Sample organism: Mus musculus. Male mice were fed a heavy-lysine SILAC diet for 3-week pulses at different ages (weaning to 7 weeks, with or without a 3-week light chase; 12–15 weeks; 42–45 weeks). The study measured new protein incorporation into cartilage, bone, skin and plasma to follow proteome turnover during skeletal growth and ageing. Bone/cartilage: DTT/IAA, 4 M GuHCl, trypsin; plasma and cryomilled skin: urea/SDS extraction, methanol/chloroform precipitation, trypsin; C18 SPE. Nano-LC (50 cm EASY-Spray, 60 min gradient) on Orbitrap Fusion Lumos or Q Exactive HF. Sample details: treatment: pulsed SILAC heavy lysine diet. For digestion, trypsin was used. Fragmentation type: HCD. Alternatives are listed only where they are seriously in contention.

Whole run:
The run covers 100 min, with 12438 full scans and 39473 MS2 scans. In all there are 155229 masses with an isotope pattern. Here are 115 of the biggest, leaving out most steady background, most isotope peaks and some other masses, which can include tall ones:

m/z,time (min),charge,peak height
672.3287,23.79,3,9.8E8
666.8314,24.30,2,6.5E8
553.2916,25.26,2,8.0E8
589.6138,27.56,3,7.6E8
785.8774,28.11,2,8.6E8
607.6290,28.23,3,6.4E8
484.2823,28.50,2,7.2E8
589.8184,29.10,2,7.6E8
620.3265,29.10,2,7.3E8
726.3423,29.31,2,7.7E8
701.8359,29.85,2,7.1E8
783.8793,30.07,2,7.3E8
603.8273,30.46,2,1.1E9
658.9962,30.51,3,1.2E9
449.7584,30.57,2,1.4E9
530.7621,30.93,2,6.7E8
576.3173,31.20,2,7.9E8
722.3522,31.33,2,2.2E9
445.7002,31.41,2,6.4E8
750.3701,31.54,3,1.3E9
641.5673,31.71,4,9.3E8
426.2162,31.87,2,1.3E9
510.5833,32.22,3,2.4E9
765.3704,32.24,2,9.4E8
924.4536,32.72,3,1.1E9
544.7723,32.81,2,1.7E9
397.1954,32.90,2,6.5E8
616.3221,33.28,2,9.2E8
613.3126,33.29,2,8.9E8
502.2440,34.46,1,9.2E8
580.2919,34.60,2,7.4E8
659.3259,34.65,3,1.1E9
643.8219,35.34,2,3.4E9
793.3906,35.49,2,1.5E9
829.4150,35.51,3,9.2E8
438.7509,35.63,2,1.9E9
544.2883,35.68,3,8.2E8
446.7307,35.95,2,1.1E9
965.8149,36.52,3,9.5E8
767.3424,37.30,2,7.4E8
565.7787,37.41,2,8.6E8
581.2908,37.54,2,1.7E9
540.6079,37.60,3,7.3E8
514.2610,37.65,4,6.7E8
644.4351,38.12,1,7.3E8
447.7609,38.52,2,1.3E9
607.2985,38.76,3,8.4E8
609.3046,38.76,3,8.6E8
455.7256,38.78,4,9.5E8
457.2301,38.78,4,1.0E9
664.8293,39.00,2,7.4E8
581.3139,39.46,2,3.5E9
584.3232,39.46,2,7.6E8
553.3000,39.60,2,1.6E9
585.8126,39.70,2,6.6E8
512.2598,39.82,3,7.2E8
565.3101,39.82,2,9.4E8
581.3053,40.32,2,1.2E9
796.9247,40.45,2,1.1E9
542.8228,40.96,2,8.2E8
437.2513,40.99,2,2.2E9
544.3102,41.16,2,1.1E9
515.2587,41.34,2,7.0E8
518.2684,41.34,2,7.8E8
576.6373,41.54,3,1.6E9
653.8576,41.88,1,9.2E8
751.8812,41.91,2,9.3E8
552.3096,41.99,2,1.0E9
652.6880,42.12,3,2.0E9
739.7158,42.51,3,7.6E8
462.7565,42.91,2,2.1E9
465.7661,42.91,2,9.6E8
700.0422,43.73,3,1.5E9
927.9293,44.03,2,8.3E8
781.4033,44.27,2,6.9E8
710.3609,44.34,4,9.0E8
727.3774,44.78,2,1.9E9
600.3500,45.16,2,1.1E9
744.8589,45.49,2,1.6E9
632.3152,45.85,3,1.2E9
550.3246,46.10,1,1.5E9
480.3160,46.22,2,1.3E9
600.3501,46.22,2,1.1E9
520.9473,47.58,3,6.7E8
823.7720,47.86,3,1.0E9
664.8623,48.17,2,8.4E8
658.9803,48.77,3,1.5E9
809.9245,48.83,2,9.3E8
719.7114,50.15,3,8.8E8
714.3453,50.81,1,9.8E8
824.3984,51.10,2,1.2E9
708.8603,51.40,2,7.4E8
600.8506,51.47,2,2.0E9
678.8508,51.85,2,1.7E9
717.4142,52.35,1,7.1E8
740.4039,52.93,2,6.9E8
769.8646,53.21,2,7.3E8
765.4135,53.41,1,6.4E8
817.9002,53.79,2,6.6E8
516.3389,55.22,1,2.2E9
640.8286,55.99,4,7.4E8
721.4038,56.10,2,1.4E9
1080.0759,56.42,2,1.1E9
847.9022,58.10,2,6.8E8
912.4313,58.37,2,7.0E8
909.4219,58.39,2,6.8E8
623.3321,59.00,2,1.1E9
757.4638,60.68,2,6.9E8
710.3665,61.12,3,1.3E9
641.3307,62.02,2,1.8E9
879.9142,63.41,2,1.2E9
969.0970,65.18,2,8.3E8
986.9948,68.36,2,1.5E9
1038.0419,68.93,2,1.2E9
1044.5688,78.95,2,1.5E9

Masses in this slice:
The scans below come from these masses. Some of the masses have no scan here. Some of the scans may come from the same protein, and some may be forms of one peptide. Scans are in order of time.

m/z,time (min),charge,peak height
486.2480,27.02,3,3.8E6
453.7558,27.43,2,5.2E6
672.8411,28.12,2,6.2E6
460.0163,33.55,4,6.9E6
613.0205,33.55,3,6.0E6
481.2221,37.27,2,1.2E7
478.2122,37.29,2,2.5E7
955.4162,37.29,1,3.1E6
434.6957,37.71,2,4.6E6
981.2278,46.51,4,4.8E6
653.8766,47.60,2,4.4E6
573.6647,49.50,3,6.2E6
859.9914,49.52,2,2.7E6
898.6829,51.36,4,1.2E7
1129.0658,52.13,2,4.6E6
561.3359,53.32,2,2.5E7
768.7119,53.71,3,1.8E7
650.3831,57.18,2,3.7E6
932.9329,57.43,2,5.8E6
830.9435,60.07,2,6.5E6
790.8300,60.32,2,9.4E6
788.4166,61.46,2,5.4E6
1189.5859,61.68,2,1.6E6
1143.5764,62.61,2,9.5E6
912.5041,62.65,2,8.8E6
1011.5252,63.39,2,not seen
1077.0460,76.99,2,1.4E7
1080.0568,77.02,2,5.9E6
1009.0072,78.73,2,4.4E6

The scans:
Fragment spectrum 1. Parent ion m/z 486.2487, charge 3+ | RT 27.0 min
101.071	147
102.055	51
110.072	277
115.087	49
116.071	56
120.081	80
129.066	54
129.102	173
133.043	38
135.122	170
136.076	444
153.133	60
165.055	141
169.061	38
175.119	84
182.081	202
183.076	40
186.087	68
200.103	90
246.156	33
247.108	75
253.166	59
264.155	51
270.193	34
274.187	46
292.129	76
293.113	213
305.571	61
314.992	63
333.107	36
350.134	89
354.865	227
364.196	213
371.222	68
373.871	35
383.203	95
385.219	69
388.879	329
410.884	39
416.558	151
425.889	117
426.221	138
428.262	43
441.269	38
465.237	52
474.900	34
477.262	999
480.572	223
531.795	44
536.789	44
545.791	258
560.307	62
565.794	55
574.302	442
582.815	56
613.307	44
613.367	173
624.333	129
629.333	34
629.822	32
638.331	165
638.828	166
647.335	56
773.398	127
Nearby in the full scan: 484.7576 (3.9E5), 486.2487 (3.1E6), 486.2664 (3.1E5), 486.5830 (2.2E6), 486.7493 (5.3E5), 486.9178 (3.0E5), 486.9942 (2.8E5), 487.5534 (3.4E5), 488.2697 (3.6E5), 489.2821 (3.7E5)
Explained peaks:
182.08: y1 +Y
270.19: b2 +IR
385.22: b3 +D
371.22: b6++ +SLR
477.26: b8++ +PD
545.79: b9++ +H
574.30: b10++ +G
638.33: b11++ +Q
292.13: y2-H2O
293.11: y2-NH3
350.13: y3-NH3
253.17: b2-NH3
536.79: b9-H2O++
565.79: b10-NH3++
629.82: b11-NH3++
480.57: prec-NH3+++
186.09: int(GQ)
101.07: Imm-Q
110.07: Imm-H
136.08: Imm-Y
638.83: b11++ M+1
Assignment: IRDSLRPDHGQY, 99%
Protein: Titin (Ttn, A2ASS6)

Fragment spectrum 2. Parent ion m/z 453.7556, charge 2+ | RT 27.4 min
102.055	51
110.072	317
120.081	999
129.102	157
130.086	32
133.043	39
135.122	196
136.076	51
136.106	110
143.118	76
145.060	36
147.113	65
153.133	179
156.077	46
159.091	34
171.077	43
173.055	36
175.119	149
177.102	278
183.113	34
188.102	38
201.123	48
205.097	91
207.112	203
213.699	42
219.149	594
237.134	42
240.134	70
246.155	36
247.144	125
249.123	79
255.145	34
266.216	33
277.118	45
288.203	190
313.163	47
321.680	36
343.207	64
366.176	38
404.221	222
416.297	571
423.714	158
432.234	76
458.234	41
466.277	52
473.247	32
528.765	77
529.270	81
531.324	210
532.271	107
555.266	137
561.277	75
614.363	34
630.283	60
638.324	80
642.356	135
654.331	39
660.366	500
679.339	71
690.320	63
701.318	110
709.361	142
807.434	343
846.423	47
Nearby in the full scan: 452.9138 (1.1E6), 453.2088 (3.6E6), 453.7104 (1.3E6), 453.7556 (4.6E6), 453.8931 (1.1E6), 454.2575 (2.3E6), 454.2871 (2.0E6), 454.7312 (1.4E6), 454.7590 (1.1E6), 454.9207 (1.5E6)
Explained peaks:
147.11: y1 +K
416.30: y3 +IR
531.32: y4 +D
660.37: y5 +E
807.43: y6 +F
404.22: y6++
247.14: b2 +VF
129.10: y1-H2O
130.09: y1-NH3
642.36: y5-H2O
321.68: y5-H2O++
219.15: a2
249.12: int(FE-CO)
277.12: int(FE)
102.06: Imm-E
120.08: Imm-F
Assignment: VFEDIRK, 98%
Protein: Titin (Ttn, A2ASS6)

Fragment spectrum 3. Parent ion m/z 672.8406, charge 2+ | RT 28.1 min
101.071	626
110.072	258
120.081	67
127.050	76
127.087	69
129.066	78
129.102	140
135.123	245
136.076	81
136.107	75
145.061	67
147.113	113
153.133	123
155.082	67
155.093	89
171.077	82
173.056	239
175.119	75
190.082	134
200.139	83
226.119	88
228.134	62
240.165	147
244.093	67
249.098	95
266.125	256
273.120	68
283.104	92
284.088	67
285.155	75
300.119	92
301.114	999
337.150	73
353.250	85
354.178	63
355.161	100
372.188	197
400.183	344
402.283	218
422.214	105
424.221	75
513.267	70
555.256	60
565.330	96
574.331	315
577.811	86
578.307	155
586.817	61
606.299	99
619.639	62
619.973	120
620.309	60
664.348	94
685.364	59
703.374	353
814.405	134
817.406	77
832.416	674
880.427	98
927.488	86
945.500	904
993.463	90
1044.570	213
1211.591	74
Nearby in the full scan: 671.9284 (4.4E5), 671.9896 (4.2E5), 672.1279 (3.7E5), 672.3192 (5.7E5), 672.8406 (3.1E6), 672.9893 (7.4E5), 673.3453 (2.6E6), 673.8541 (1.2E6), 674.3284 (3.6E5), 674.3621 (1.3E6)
Explained peaks:
147.11: y1 +K
402.28: y3 +RV
574.33: y5 +GD
703.37: y6 +E
832.42: y7 +E
945.50: y8 +L
1044.57: y9 +V
586.82: y10++ +Q
173.06: b2 +GD
301.11: b3 +Q
400.18: b4 +V
513.27: b5 +L
129.10: y1-H2O
685.36: y6-H2O
814.41: y7-H2O
927.49: y8-H2O
577.81: y10-H2O++
578.31: y10-NH3++
283.10: b3-H2O
284.09: b3-NH3
145.06: a2
273.12: a3
372.19: a4
200.14: int(QV-CO)
228.13: int(QV)
244.09: int(DQ)
101.07: Imm-Q
Assignment: GDQVLEEGDRVK, 99%
Protein: Titin (Ttn, A2ASS6)

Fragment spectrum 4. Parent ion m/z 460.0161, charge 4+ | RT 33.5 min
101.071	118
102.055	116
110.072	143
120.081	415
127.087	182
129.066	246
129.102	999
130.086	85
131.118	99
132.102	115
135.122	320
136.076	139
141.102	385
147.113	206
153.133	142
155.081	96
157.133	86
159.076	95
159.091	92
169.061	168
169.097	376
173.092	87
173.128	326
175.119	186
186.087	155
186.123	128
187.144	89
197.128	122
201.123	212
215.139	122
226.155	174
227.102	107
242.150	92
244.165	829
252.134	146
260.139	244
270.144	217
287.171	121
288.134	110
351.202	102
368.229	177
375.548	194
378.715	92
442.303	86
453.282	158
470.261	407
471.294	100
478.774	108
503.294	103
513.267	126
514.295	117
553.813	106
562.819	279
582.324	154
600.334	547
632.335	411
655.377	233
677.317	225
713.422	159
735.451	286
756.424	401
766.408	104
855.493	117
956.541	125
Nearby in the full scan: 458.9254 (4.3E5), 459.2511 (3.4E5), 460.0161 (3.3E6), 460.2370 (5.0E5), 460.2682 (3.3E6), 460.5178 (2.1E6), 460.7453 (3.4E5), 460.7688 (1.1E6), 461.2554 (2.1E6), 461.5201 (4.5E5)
Explained peaks:
147.11: y1 +K
244.17: y2 +P
470.26: y4 +PE
655.38: y6 +GK
756.42: y7 +T
378.72: y7++
855.49: y8 +V
956.54: y9 +T
478.77: y9++
514.30: y10++ +A
562.82: y11++ +P
375.55: y11+++
129.07: b2 +AG
471.29: b5 +TKI
600.33: b6 +E
713.42: b7 +L
129.10: y1-H2O
130.09: y1-NH3
226.16: y2-H2O
553.81: y11-H2O++
453.28: b5-H2O
582.32: b6-H2O
101.07: a2
252.13: int(PAT-H2O)
270.14: int(PAT)
287.17: int(GTK)
102.06: Imm-E
Assignment: AGTKIELPATVTGKPEPK, 99%
Protein: Titin (Ttn, A2ASS6)

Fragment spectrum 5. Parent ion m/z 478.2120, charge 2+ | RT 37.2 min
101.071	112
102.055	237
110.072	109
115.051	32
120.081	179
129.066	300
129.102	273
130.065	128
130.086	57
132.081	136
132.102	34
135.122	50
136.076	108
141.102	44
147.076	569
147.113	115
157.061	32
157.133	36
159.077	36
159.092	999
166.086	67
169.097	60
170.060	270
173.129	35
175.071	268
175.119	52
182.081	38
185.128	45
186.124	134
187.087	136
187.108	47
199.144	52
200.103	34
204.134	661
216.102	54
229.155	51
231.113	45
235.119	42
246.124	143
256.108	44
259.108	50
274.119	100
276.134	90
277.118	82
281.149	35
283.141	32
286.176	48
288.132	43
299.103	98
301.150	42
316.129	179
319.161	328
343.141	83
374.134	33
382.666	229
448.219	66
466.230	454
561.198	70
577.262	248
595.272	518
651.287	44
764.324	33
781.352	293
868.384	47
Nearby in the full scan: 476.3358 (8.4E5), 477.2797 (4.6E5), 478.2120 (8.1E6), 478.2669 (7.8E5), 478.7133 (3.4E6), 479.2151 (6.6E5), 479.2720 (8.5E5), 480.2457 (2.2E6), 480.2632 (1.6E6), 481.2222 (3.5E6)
Explained peaks:
147.11: y1 +K
204.13: y2 +G
319.16: y3 +D
466.23: y4 +F
595.27: y5 +E
781.35: y6 +W
868.38: y7 +S
175.07: b2 +SS
129.10: y1-H2O
130.09: y1-NH3
186.12: y2-H2O
187.11: y2-NH3
301.15: y3-H2O
448.22: y4-H2O
577.26: y5-H2O
764.32: y6-NH3
382.67: y6-NH3++
157.06: b2-H2O
343.14: b3-H2O
147.08: a2
246.12: int(SW-CO)
256.11: int(SW-H2O)
259.11: int(EF-H2O)
274.12: int(SW)
277.12: int(EF)
288.13: int(WE-CO)
316.13: int(WE)
102.06: Imm-E
120.08: Imm-F
159.09: Imm-W
Assignment: SSWEFDGK, 99%
Protein: Titin (Ttn, A2ASS6)

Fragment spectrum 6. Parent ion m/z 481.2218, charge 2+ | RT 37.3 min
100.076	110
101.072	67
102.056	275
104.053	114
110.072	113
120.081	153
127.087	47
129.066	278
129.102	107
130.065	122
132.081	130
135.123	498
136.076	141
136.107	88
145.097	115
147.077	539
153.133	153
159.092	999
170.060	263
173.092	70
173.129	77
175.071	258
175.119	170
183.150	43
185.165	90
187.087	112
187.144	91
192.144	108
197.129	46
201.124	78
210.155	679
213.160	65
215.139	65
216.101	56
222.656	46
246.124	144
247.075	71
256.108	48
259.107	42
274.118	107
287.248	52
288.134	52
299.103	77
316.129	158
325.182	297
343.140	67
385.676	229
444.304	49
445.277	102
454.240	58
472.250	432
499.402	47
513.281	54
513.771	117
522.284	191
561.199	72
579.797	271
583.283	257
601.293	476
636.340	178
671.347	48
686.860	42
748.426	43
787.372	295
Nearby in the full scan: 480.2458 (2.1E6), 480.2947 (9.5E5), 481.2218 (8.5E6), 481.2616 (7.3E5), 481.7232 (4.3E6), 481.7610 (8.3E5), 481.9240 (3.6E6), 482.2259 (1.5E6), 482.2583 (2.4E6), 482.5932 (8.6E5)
Compared with scan 5, the neutral mass is about 6.02 Da heavier. Recurring here: that scan's b2. Shifted by that mass: scan 5's y1 to 153.13, y2 to 210.16, y3 to 325.18, y4 to 472.25, y5 to 601.29.
Explained peaks:
153.13: y1 +K(+6.02)
210.16: y2 +G
325.18: y3 +D
472.25: y4 +F
601.29: y5 +E
787.37: y6 +W
175.07: b2 +SS
135.12: y1-H2O
136.11: y1-NH3
192.14: y2-H2O
454.24: y4-H2O
583.28: y5-H2O
385.68: y6-NH3++
343.14: b3-H2O
147.08: a2
246.12: int(SW-CO)
256.11: int(SW-H2O)
274.12: int(SW)
288.13: int(WE-CO)
316.13: int(WE)
102.06: Imm-E
120.08: Imm-F
159.09: Imm-W
Assignment: SSWEFDGK(+6.02), 99%
Protein: Titin (Ttn, A2ASS6)

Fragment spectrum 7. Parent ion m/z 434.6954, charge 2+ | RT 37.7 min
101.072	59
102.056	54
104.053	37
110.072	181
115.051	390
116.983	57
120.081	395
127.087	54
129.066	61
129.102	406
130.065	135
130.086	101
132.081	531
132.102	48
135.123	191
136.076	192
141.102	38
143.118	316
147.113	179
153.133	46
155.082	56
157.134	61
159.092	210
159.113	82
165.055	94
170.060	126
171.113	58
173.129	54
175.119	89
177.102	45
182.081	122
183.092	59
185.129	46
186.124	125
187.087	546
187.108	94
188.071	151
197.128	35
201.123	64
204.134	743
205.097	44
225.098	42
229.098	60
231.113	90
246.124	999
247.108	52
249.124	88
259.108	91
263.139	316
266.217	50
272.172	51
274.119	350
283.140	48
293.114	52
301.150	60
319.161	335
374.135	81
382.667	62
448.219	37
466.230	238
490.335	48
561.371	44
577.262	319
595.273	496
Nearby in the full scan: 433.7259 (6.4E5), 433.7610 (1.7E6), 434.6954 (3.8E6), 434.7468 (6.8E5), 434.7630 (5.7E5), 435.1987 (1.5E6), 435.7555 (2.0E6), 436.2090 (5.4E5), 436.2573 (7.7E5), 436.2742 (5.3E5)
Against scan 5, this peptide measures about 87.03 Da lighter. The peaks in common include that scan's y1, y2, y3, y4 and y5.
Explained peaks:
147.11: y1 +K
204.13: y2 +G
319.16: y3 +D
466.23: y4 +F
595.27: y5 +E
274.12: b2 +SW
129.10: y1-H2O
130.09: y1-NH3
186.12: y2-H2O
187.11: y2-NH3
301.15: y3-H2O
448.22: y4-H2O
577.26: y5-H2O
382.67: y6-NH3++
246.12: a2
102.06: Imm-E
120.08: Imm-F
159.09: Imm-W
Assignment: SWEFDGK, 99%
Protein: Titin (Ttn, A2ASS6)

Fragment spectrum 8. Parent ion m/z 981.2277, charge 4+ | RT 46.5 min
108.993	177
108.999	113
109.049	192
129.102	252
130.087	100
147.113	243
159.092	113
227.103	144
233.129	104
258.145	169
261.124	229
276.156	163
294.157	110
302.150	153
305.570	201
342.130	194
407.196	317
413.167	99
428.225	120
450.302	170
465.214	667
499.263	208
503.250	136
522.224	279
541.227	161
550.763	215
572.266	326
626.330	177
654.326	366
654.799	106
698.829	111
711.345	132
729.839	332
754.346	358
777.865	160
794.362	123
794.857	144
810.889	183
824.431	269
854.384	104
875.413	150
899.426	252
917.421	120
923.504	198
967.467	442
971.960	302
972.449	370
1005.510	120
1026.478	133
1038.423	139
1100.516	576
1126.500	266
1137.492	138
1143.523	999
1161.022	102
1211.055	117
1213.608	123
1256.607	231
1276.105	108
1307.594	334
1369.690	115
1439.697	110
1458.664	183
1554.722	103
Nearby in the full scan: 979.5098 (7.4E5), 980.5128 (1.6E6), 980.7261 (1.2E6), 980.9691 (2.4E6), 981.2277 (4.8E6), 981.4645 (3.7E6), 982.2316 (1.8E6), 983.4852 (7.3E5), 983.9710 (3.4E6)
Explained peaks:
147.11: y1 +K
428.23: y4 +HSG
499.26: y5 +A
854.38: b8
967.47: b9 +I
654.80: b12++ +PED
754.35: b14++ +AQ
810.89: b15++ +L
875.41: b16++ +E
1276.11: b24++
129.10: y1-H2O
130.09: y1-NH3
917.42: b17-NH3++
1161.02: b22-H2O++
1211.06: b23-NH3++
294.16: int(GVH)
342.13: int(PED)
413.17: int(PEDA)
541.23: int(PEDAQ)
Assignment: AMKDGVHDIPEDAQLETAENSSVIIIPEC(+57.02)TRAHSGK isolated at M+3, 70% or AMKDGVHDIPEDAQLETAEN(+0.98)SSVIIIPEC(+57.02)TRAHSGK isolated at M+2, 15%
A deamidated peptide is hard to tell from a heavier isotope of the unmodified one.
Protein: Titin (Ttn, A2ASS6)

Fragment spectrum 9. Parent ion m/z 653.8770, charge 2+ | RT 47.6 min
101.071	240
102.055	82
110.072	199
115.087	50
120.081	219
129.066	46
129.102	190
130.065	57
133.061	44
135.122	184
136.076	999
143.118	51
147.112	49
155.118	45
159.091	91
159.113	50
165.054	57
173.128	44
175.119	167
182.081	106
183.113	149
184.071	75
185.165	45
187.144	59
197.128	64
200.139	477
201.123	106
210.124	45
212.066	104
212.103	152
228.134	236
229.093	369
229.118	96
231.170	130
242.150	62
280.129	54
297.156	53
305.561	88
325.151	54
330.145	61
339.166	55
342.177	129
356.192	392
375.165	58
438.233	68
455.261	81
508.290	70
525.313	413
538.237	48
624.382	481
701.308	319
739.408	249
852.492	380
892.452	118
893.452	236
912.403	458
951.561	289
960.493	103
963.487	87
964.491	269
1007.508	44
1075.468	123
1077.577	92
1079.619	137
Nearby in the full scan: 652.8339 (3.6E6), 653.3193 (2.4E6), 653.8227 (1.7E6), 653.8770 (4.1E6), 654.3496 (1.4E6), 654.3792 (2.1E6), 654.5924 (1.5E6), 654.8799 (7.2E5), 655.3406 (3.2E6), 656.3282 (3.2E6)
Explained peaks:
175.12: y1 +R
525.31: y5
624.38: y6 +V
739.41: y7 +D
852.49: y8 +I
951.56: y9 +V
1079.62: y10 +Q
228.13: b2 +NL
356.19: b3 +Q
455.26: b4 +V
508.29: y5-NH3
210.12: b2-H2O
339.17: b3-NH3
438.23: b4-NH3
200.14: a2
101.07: Imm-Q
Assignment: NLQVIDVPGPVR, 99%
Protein: Titin (Ttn, A2ASS6)

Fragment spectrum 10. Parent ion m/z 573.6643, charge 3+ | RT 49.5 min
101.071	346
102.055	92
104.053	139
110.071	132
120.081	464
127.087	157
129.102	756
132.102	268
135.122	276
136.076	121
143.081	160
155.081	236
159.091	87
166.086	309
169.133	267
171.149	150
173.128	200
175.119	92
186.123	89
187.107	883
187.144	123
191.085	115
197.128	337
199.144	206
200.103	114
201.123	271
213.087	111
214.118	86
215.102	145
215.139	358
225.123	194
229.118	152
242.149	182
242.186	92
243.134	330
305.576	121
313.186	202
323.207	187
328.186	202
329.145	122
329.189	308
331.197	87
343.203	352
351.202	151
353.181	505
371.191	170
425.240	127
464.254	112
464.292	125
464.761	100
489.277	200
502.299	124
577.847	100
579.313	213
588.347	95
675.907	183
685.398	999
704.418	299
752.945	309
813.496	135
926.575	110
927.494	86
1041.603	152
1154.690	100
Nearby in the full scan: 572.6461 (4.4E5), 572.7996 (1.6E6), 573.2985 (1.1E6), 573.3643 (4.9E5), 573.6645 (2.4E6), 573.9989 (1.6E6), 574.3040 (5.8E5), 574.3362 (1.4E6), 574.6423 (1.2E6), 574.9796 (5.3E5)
Explained peaks:
175.12: y1 +R
489.28: y4 +VTN
588.35: y5 +V
685.40: y6 +P
343.20: y6++
813.50: y7 +K
926.58: y8 +L
1041.60: y9 +D
1154.69: y10 +L
577.85: y10++
675.91: y12++ +PV
704.42: y13++ +G
752.95: y14++ +P
502.30: y14+++
215.10: b2 +DV
187.11: a2
328.19: int(VLD)
351.20: int(VPGP)
425.24: int(PVLD)
579.31: int(PGPVLD)
Assignment: DVPGPVLDLKPVVTNR, 99%
Protein: Titin (Ttn, A2ASS6)

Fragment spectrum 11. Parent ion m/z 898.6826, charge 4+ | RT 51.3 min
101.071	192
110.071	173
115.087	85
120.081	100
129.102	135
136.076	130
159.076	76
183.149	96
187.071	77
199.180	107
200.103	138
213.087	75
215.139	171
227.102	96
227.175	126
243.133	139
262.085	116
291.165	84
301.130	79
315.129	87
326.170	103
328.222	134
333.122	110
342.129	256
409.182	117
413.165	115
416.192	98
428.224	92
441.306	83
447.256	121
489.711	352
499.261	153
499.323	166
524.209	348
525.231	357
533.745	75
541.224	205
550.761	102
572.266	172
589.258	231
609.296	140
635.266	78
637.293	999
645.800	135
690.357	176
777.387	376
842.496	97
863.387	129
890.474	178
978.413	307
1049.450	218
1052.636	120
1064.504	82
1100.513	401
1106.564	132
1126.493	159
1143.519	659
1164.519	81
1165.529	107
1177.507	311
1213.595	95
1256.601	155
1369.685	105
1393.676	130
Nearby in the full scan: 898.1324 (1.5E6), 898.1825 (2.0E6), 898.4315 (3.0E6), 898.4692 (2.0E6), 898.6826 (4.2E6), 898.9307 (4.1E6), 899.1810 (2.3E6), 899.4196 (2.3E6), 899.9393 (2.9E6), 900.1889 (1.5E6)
Explained peaks:
291.17: y3 +SGK
428.22: y4 +H
499.26: y5 +A
409.18: b4
524.21: b5 +D
637.29: b6 +I
863.39: b8 +PE
978.41: b9 +D
489.71: b9++
1049.45: b10 +A
525.23: b10++
1177.51: b11 +Q
589.26: b11++
645.80: b12++ +L
1100.51: b30+++
129.10: y1-H2O
609.30: a6
315.13: int(DAQ)
326.17: int(DIP)
342.13: int(PED)
413.17: int(PEDA)
541.22: int(PEDAQ)
101.07: Imm-Q
110.07: Imm-H
Assignment: DGVHDIPEDAQLETAEN(+0.98)SSVIIIPEC(+57.02)TRAHSGK isolated at M+2, 70% or DGVHDIPEDAQLETAENSSVIIIPEC(+57.02)TRAHSGK isolated at M+3, 15%
A deamidated peptide is hard to tell from a heavier isotope of the unmodified one.
Protein: Titin (Ttn, A2ASS6)

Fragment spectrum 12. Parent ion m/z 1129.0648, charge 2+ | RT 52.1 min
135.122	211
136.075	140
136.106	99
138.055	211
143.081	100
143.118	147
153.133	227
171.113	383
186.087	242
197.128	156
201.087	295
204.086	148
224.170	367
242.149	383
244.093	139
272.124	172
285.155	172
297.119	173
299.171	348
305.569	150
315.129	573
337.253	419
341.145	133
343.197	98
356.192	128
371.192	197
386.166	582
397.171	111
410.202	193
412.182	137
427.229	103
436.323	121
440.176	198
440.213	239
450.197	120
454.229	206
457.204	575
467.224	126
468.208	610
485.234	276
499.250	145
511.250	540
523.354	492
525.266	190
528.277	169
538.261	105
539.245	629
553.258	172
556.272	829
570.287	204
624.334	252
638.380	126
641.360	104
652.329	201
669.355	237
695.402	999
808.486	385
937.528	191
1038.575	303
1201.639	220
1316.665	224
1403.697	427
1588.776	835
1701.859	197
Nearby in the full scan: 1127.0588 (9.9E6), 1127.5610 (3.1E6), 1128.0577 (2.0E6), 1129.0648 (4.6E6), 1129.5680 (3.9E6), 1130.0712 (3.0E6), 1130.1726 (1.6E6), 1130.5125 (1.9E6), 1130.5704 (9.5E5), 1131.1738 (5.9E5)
Explained peaks:
153.13: y1 +K(+6.02)
224.17: y2 +A
337.25: y3 +L
436.32: y4 +V
523.35: y5 +S
638.38: y6 +D
695.40: y7 +G
808.49: y8 +I
937.53: y9 +E
1038.58: y10 +T
1201.64: y11 +Y
1316.67: y12 +D
1403.70: y13 +S
1588.78: y15 +GQ
1701.86: y16 +I
171.11: b2 +VA
242.15: b3 +A
371.19: b4 +E
485.23: b5 +N
556.27: b6 +A
669.36: b7 +I
135.12: y1-H2O
136.11: y1-NH3
467.22: b5-H2O
468.21: b5-NH3
538.26: b6-H2O
539.25: b6-NH3
652.33: b7-NH3
143.12: a2
343.20: a4
528.28: a6
641.36: a7
143.08: int(AA)
186.09: int(NA)
201.09: int(AE)
244.09: int(EN)
272.12: int(AAE)
297.12: int(AEN-H2O)
299.17: int(NAI)
315.13: int(AEN)
356.19: int(NAIG)
386.17: int(AAEN)
136.08: Imm-Y
Assignment: VAAENAIGQSDYTEIGDSVLAK(+6.02), 99%
Protein: Titin (Ttn, A2ASS6)

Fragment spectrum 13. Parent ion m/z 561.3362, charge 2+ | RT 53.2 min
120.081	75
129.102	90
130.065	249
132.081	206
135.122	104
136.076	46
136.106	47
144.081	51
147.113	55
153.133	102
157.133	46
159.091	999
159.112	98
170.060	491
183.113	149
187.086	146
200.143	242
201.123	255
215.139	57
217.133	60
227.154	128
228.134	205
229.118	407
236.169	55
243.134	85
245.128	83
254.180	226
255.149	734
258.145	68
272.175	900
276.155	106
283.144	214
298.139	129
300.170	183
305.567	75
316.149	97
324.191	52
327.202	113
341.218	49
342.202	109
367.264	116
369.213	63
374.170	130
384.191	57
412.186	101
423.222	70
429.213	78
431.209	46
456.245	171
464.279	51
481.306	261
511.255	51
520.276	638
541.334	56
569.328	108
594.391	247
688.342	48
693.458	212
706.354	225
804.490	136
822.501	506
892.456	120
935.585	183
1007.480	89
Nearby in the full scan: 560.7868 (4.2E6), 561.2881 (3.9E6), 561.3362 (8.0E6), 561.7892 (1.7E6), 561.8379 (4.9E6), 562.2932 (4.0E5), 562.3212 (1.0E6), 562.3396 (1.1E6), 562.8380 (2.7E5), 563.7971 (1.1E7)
Explained peaks:
153.13: y1 +K(+6.02)
254.18: y2 +T
367.26: y3 +I
481.31: y4 +N
594.39: y5 +I
693.46: y6 +V
822.50: y7 +E
935.59: y8 +L
300.17: b2 +WL
429.21: b3 +E
135.12: y1-H2O
136.11: y1-NH3
236.17: y2-H2O
464.28: y4-NH3
804.49: y7-H2O
272.18: a2
324.19: int(LEV-H2O)
327.20: int(VIN)
341.22: int(INI)
342.20: int(LEV)
456.25: int(EVIN)
159.09: Imm-W
Assignment: WLEVINITK(+6.02), 99%
Protein: Titin (Ttn, A2ASS6)

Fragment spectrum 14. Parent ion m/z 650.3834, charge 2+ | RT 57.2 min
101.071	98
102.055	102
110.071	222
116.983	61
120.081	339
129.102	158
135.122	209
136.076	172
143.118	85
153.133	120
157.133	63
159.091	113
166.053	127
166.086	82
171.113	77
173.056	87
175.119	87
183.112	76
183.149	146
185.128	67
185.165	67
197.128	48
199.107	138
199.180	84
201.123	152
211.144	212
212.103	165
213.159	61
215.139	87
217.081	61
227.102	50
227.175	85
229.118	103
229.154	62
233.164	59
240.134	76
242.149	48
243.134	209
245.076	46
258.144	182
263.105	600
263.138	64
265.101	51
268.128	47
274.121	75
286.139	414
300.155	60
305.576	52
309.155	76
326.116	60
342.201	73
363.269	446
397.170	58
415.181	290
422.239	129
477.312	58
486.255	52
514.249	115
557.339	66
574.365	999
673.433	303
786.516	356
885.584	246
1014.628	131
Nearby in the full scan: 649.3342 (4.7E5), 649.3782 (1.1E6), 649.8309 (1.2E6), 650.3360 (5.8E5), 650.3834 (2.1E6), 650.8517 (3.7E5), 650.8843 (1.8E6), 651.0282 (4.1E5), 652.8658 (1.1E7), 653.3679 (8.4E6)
Explained peaks:
153.13: y1 +K(+6.02)
363.27: y3 +PI
477.31: y4 +N
574.37: y5 +P
673.43: y6 +V
786.52: y7 +I
885.58: y8 +V
1014.63: y9 +E
173.06: b2 +DG
286.14: b3 +L
415.18: b4 +E
514.25: b5 +V
135.12: y1-H2O
557.34: y5-NH3
268.13: b3-H2O
397.17: b4-H2O
258.14: a3
486.26: a5
143.12: int(GL-CO)
171.11: int(GL)
183.15: int(PI-CO)
185.17: int(VI-CO)
197.13: int(VP)
201.12: int(EV-CO)
211.14: int(PI)
212.10: int(PN)
213.16: int(VI)
215.14: int(LE-CO)
229.12: int(EV)
243.13: int(LE)
300.16: int(GLE)
309.16: int(PNP)
342.20: int(LEV)
422.24: int(PNPI)
102.06: Imm-E
Assignment: DGLEVIVPNPIK(+6.02), 99%
Protein: Titin (Ttn, A2ASS6)

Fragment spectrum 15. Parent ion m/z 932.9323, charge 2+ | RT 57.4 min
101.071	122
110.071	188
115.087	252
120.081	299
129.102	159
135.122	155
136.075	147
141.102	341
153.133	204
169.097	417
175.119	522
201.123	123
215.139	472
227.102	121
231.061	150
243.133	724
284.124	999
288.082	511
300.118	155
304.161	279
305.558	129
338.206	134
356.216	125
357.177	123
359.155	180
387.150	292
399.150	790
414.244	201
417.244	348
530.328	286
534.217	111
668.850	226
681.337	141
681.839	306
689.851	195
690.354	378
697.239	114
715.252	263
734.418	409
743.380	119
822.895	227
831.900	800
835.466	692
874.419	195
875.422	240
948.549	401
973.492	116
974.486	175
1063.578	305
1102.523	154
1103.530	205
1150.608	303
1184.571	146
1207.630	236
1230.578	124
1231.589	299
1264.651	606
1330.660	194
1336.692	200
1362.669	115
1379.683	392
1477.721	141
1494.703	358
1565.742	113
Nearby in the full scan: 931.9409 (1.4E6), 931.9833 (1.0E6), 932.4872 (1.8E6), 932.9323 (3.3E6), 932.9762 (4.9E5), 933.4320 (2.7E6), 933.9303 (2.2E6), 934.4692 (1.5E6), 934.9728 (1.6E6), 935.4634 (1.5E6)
Explained peaks:
175.12: y1 +R
304.16: y2 +E
417.24: y3 +I
530.33: y4 +I
734.42: y6 +GF
835.47: y7 +T
948.55: y8 +I
1063.58: y9 +D
1150.61: y10 +S
1207.63: y11 +G
1264.65: y12 +G
1379.68: y13 +D
1494.70: y14 +D
1565.74: y15 +A
831.90: y16++ +P
300.12: b3 +SDP
715.25: b8
681.34: y13-H2O++
822.90: y16-H2O++
697.24: b8-H2O
141.10: int(PA-CO)
169.10: int(PA)
215.14: int(IT)
231.06: int(DD)
243.13: int(IE)
284.12: int(DPA)
288.08: int(DDG)
338.21: int(IIE-H2O)
356.22: int(IIE)
399.15: int(DPAD)
120.08: Imm-F
Assignment: SDPADDGGSDITGFIIER, 99%
Protein: Titin (Ttn, A2ASS6)

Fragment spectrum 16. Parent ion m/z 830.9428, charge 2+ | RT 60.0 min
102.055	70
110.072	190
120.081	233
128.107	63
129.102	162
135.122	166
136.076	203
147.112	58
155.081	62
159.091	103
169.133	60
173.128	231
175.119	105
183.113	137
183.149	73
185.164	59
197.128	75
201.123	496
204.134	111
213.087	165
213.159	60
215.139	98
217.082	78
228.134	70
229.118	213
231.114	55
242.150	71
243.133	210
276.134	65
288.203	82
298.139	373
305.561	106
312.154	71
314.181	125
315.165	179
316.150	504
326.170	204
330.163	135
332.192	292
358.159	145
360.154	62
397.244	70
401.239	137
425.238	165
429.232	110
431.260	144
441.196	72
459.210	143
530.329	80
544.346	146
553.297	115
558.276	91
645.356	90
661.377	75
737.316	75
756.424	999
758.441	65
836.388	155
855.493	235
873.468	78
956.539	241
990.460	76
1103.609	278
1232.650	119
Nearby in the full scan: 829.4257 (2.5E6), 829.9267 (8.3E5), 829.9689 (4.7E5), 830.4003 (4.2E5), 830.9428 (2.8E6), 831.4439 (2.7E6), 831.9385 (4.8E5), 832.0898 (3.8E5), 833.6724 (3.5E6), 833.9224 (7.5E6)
Explained peaks:
147.11: y1 +K
204.13: y2 +G
332.19: y3 +Q
431.26: y4 +V
544.35: y5 +L
756.42: y7 +PD
855.49: y8 +V
956.54: y9 +T
1103.61: y10 +F
1232.65: y11 +E
201.12: b2 +VT
316.15: b3 +D
429.23: b4 +L
558.28: b5 +E
129.10: y1-H2O
314.18: y3-H2O
315.17: y3-NH3
183.11: b2-H2O
298.14: b3-H2O
173.13: a2
401.24: a4
169.13: int(VP-CO)
185.16: int(LV-CO)
197.13: int(VP)
213.09: int(PD)
213.16: int(LV)
215.14: int(LE-CO)
217.08: int(TD)
228.13: int(VQ)
229.12: int(DL)
243.13: int(LE)
312.15: int(VPD)
326.17: int(PDL)
330.16: int(TDL)
358.16: int(DLE)
425.24: int(VPDL)
459.21: int(TDLE)
553.30: int(PDLVQ)
102.06: Imm-E
120.08: Imm-F
Assignment: VTDLEFTVPDLVQGK, 99%
Protein: Titin (Ttn, A2ASS6)

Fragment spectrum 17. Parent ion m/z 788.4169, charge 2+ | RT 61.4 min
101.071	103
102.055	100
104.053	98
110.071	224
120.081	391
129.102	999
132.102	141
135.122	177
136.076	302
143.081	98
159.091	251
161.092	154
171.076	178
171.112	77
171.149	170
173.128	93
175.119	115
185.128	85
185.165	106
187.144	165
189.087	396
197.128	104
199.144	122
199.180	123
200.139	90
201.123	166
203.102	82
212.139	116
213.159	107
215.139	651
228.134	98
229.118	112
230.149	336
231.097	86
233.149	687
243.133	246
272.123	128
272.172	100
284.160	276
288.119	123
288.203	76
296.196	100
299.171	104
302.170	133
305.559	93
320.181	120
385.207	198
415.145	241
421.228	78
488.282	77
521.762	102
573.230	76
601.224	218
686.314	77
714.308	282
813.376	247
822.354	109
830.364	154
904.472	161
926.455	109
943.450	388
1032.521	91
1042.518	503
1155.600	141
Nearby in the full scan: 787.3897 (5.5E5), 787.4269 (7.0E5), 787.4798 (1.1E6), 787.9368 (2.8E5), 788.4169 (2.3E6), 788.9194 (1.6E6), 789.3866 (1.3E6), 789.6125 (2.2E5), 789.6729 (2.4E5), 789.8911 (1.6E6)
Explained peaks:
132.10: y1 +L
233.15: y2 +T
320.18: y3 +S
421.23: y4 +T
230.15: b2 +TK
830.36: b7
943.45: b8 +I
1042.52: b9 +V
521.76: b9++
1155.60: b10 +I
215.14: y2-H2O
302.17: y3-H2O
212.14: b2-H2O
415.15: int(PDSD)
601.22: int(PDSDW)
714.31: int(PDSDWI)
159.09: Imm-W
Assignment: TKPDSDWIVITSTL, 99%
Protein: Titin (Ttn, A2ASS6)

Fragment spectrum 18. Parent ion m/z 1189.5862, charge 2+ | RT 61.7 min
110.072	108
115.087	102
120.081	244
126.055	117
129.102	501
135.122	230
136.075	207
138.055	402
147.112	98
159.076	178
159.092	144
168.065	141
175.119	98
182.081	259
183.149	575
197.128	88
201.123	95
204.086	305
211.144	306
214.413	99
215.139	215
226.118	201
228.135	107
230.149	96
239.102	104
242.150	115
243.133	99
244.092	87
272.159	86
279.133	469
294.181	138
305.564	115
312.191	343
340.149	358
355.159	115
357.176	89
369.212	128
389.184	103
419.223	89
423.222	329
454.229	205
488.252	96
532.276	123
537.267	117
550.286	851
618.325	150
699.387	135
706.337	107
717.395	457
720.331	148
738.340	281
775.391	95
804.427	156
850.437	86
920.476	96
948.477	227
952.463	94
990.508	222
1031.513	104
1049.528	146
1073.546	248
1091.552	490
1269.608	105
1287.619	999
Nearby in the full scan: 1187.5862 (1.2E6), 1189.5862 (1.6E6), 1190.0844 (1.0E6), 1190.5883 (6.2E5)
Explained peaks:
182.08: y1 +Y
239.10: y2 +G
340.15: y3 +T
550.29: y5 +PI
1287.62: y13
230.15: b2 +TK
618.33: b6
717.40: b7 +V
804.43: b8 +S
990.51: b9 +W
1091.55: b10 +T
532.28: y5-H2O
1269.61: y13-H2O
357.18: b4-NH3
699.39: b7-H2O
1073.55: b10-H2O
272.16: int(ITG)
294.18: int(PIT-H2O)
312.19: int(PIT)
369.21: int(PITG)
389.18: int(GSML)
423.22: int(PPLD)
537.27: int(PPLDN)
136.08: Imm-Y
159.09: Imm-W
Assignment: TKGSMLVSWTPPLDNGGSPITGY, 90%
Protein: Titin (Ttn, A2ASS6)

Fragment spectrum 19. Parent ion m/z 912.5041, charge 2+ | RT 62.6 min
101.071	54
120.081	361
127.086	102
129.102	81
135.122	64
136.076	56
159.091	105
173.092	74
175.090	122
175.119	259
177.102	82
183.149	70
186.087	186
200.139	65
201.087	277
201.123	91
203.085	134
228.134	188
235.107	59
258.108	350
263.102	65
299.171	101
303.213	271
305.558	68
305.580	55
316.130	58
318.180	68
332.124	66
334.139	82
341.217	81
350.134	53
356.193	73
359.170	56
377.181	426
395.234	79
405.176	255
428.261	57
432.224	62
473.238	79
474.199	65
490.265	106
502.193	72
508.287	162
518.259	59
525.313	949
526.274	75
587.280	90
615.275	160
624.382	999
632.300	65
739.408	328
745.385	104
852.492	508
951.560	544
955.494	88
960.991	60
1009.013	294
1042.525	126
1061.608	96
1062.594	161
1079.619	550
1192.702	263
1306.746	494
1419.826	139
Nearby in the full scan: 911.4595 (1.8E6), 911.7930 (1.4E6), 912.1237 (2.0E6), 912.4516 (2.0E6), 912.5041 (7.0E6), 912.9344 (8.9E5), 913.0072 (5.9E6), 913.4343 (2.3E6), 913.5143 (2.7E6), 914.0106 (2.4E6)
Relative to scan 9, this peptide measures about 517.25 Da heavier. Shared peaks include scan 9's y1, y5, y6, y7, y8, y9 and y10. Moved by the same mass: that scan's b2 to 745.39 (b7 here).
Explained peaks:
175.12: y1 +R
428.26: y4 +GPV
525.31: y5 +P
624.38: y6 +V
739.41: y7 +D
852.49: y8 +I
951.56: y9 +V
1079.62: y10 +Q
1192.70: y11 +L
1306.75: y12 +N
1419.83: y13 +I
201.09: b2 +AE
258.11: b3 +G
405.18: b4 +F
518.26: b5 +I
632.30: b6 +N
745.39: b7 +L
508.29: y5-NH3
1061.61: y10-H2O
1062.59: y10-NH3
615.28: b6-NH3
955.49: b9-NH3
173.09: a2
377.18: a4
490.27: a5
200.14: int(IN-CO)
228.13: int(IN)
316.13: int(EGF-H2O)
318.18: int(GFI)
334.14: int(EGF)
341.22: int(INL)
356.19: int(NLQ)
432.22: int(GFIN)
101.07: Imm-Q
120.08: Imm-F
Assignment: AEGFINLQVIDVPGPVR, 99%
Protein: Titin (Ttn, A2ASS6)

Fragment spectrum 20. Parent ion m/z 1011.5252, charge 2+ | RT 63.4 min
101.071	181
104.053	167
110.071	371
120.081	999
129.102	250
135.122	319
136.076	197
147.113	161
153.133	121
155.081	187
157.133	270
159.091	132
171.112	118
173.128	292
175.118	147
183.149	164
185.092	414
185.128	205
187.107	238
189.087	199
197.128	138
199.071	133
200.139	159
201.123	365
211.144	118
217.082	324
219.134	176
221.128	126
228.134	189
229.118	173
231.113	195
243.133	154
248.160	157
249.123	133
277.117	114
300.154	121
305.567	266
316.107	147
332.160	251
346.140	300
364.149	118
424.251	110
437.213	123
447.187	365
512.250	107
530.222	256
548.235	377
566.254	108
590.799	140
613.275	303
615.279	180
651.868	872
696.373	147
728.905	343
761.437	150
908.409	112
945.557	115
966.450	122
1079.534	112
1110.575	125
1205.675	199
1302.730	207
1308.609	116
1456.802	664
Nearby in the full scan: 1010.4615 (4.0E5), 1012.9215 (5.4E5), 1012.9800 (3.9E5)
Explained peaks:
147.11: y1 +K
248.16: y2 +T
761.44: y7
945.56: y9 +AL
1205.68: y11 +PY
1302.73: y12 +P
651.87: y12++
1456.80: y14 +PG
728.91: y14++
217.08: b2 +DT
364.15: b3 +F
129.10: y1-H2O
199.07: b2-H2O
346.14: b3-H2O
447.19: b4-H2O
548.24: b5-H2O
189.09: a2
155.08: int(PG)
157.13: int(AL-CO)
173.13: int(TV-CO)
185.13: int(AL)
201.12: int(TV)
221.13: int(TF-CO)
231.11: int(TF-H2O)
249.12: int(TF)
300.15: int(TTP)
332.16: int(PYA)
512.25: int(PGPPY)
120.08: Imm-F
136.08: Imm-Y
Assignment: DTFTTPGPPYALTVVDVTK, 99%
Protein: Titin (Ttn, A2ASS6)

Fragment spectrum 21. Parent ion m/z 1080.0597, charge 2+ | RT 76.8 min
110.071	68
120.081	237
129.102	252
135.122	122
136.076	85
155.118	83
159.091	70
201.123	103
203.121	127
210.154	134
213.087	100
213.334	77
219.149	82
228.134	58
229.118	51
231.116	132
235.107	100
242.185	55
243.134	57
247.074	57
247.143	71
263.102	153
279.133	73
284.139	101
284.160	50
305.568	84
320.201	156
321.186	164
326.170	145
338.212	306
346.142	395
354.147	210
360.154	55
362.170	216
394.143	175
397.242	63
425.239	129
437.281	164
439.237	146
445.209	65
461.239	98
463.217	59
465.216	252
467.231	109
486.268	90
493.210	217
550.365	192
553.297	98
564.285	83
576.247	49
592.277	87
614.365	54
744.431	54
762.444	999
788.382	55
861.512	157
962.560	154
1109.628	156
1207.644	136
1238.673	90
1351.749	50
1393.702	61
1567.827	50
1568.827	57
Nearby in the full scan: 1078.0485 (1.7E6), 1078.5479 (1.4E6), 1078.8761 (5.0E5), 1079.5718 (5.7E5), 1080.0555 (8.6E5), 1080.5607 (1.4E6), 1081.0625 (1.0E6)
Explained peaks:
210.15: y2 +GK(+6.02)
338.21: y3 +Q
437.28: y4 +V
550.37: y5 +L
762.44: y7 +PD
861.51: y8 +V
962.56: y9 +T
1109.63: y10 +F
1238.67: y11 +E
1351.75: y12 +L
1567.83: y14 +TD
231.12: b2 +VM
346.14: b3 +D
493.21: b4 +F
592.28: b5 +V
135.12: y1-H2O
320.20: y3-H2O
321.19: y3-NH3
744.43: y7-H2O
203.12: a2
465.22: a4
564.29: a5
201.12: int(VT)
213.09: int(PD)
219.15: int(FV-CO)
228.13: int(VQ)
229.12: int(DL)
235.11: int(DF-CO)
243.13: int(LE)
247.07: int(MD)
247.14: int(FV)
263.10: int(DF)
326.17: int(PDL)
362.17: int(DFV)
394.14: int(MDF)
425.24: int(VPDL)
463.22: int(DFVT)
553.30: int(PDLVQ)
120.08: Imm-F
1568.83: y14 M+1
Assignment: VMDFVTDLEFTVPDLVQGK(+6.02), 99%
Protein: Titin (Ttn, A2ASS6)

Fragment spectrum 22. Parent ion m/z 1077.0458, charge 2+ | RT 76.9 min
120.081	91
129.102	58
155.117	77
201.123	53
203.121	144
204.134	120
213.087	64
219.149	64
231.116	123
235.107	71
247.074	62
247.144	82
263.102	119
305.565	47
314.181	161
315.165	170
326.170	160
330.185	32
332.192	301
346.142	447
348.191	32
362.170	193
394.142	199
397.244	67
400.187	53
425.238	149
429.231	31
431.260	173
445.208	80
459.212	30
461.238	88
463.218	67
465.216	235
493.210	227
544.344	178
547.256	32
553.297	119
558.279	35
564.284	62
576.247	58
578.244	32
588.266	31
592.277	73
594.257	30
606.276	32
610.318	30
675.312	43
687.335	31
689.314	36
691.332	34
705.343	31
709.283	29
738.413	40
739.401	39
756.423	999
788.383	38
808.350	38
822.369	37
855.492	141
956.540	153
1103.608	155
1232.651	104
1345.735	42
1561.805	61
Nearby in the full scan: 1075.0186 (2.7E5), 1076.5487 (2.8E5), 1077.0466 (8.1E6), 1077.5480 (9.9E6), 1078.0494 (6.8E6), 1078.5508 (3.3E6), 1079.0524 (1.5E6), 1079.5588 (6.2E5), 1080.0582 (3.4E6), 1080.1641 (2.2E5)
Compared with scan 21, the neutral mass is about 6.03 Da lighter. The peaks in common include that scan's b2, b3, b4 and b5. Shifted by that mass: that scan's y3 to 332.19, y4 to 431.26, y5 to 544.34, y7 to 756.42, y8 to 855.49.
Explained peaks:
204.13: y2 +GK
332.19: y3 +Q
431.26: y4 +V
544.34: y5 +L
756.42: y7 +PD
855.49: y8 +V
956.54: y9 +T
1103.61: y10 +F
1232.65: y11 +E
1345.74: y12 +L
1561.81: y14 +TD
231.12: b2 +VM
346.14: b3 +D
493.21: b4 +F
592.28: b5 +V
808.35: b7 +TD
129.10: y1-H2O
314.18: y3-H2O
315.17: y3-NH3
738.41: y7-H2O
739.40: y7-NH3
675.31: b6-H2O
203.12: a2
465.22: a4
564.28: a5
201.12: int(VT)
213.09: int(PD)
219.15: int(FV-CO)
235.11: int(DF-CO)
247.07: int(MD)
247.14: int(FV)
263.10: int(DF)
326.17: int(PDL)
348.19: int(FVT)
362.17: int(DFV)
394.14: int(MDF)
425.24: int(VPDL)
429.23: int(VTDL)
463.22: int(DFVT)
553.30: int(PDLVQ)
610.32: int(PDLVQG)
120.08: Imm-F
Assignment: VMDFVTDLEFTVPDLVQGK, 99%
Protein: Titin (Ttn, A2ASS6)

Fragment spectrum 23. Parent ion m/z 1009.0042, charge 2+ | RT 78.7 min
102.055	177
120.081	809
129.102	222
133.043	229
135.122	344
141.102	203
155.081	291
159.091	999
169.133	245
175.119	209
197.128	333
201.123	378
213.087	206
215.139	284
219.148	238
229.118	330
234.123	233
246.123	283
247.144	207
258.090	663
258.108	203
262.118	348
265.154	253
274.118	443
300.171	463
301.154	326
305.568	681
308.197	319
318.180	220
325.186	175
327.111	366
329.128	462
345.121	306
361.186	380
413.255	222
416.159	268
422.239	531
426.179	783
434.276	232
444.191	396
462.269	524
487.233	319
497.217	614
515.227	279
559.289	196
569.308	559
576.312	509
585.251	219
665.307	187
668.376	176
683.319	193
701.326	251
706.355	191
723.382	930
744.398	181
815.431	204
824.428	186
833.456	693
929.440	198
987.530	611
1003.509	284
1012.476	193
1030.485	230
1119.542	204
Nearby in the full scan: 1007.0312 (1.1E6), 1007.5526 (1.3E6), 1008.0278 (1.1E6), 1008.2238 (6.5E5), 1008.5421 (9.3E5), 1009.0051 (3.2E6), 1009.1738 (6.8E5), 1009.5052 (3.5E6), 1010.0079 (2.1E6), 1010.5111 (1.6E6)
Explained peaks:
265.15: y2 +VF
833.46: y7
987.53: y9 +PG
329.13: b3 +APC(+57.02)
416.16: b4 +S
515.23: b5 +V
701.33: b7 +SV
929.44: b9 +LD
1030.49: b10 +T
247.14: y2-H2O
497.22: b5-H2O
683.32: b7-H2O
1012.48: b10-H2O
141.10: a2
487.23: a5
308.20: int(PPI)
325.19: int(PIN)
327.11: int(PC(+57.02)S-H2O)
345.12: int(PC(+57.02)S)
361.19: int(NFV)
422.24: int(PPIN)
444.19: int(PC(+57.02)SV)
462.27: int(PGPPI)
569.31: int(PPINF)
576.31: int(PGPPIN)
668.38: int(PPINFV)
120.08: Imm-F
133.04: Imm-C(cam)
Assignment: APC(+57.02)SVSVLDTPGPPINFVF, 90%
Protein: Titin (Ttn, A2ASS6)

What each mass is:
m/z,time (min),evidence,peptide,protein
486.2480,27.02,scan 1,IRDSLRPDHGQY,Ttn
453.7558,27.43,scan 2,VFEDIRK,Ttn
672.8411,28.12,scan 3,GDQVLEEGDRVK,Ttn
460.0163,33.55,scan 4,AGTKIELPATVTGKPEPK,Ttn
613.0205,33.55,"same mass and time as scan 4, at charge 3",AGTKIELPATVTGKPEPK,Ttn
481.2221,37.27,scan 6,SSWEFDGK(+6.02),Ttn
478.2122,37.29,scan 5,SSWEFDGK,Ttn
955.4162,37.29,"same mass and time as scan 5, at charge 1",SSWEFDGK,Ttn
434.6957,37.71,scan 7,SWEFDGK,Ttn
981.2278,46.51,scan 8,AMKDGVHDIPEDAQLETAENSSVIIIPEC(+57.02)TRAHSGK isolated at M+3 (uncertain),Ttn
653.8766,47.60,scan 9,NLQVIDVPGPVR,Ttn
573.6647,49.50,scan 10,DVPGPVLDLKPVVTNR,Ttn
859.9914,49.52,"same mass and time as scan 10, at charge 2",DVPGPVLDLKPVVTNR,Ttn
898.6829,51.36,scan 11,DGVHDIPEDAQLETAEN(+0.98)SSVIIIPEC(+57.02)TRAHSGK isolated at M+2 (uncertain),Ttn
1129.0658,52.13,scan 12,VAAENAIGQSDYTEIGDSVLAK(+6.02),Ttn
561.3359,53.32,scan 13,WLEVINITK(+6.02),Ttn
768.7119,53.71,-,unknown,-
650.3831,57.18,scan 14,DGLEVIVPNPIK(+6.02),Ttn
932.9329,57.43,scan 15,SDPADDGGSDITGFIIER,Ttn
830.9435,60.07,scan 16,VTDLEFTVPDLVQGK,Ttn
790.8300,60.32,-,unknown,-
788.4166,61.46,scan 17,TKPDSDWIVITSTL,Ttn
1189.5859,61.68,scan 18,TKGSMLVSWTPPLDNGGSPITGY,Ttn
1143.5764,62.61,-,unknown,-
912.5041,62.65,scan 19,AEGFINLQVIDVPGPVR,Ttn
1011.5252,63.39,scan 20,DTFTTPGPPYALTVVDVTK,Ttn
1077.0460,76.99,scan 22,VMDFVTDLEFTVPDLVQGK,Ttn
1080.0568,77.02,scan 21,VMDFVTDLEFTVPDLVQGK(+6.02),Ttn
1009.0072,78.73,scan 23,APC(+57.02)SVSVLDTPGPPINFVF,Ttn

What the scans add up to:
- Scans 1, 2, 3, 4, 5, 6, 7, 8, 9, 10, 11, 12, 13, 14, 15, 16, 17, 18, 19, 20, 21, 22 and 23: 21 peptides of Titin (Ttn, A2ASS6). These scans cover residues 14867-14883, 15191-15202, 15220-15231, 15326-15344, 15493-15510, 15878-15886, 15946-15986, 16557-16568, 16581-16604, 16633-16646, 16984-16999, 17007-17024, 17400-17422, 17631-17638 and 17642-17677 of its 35213 residues.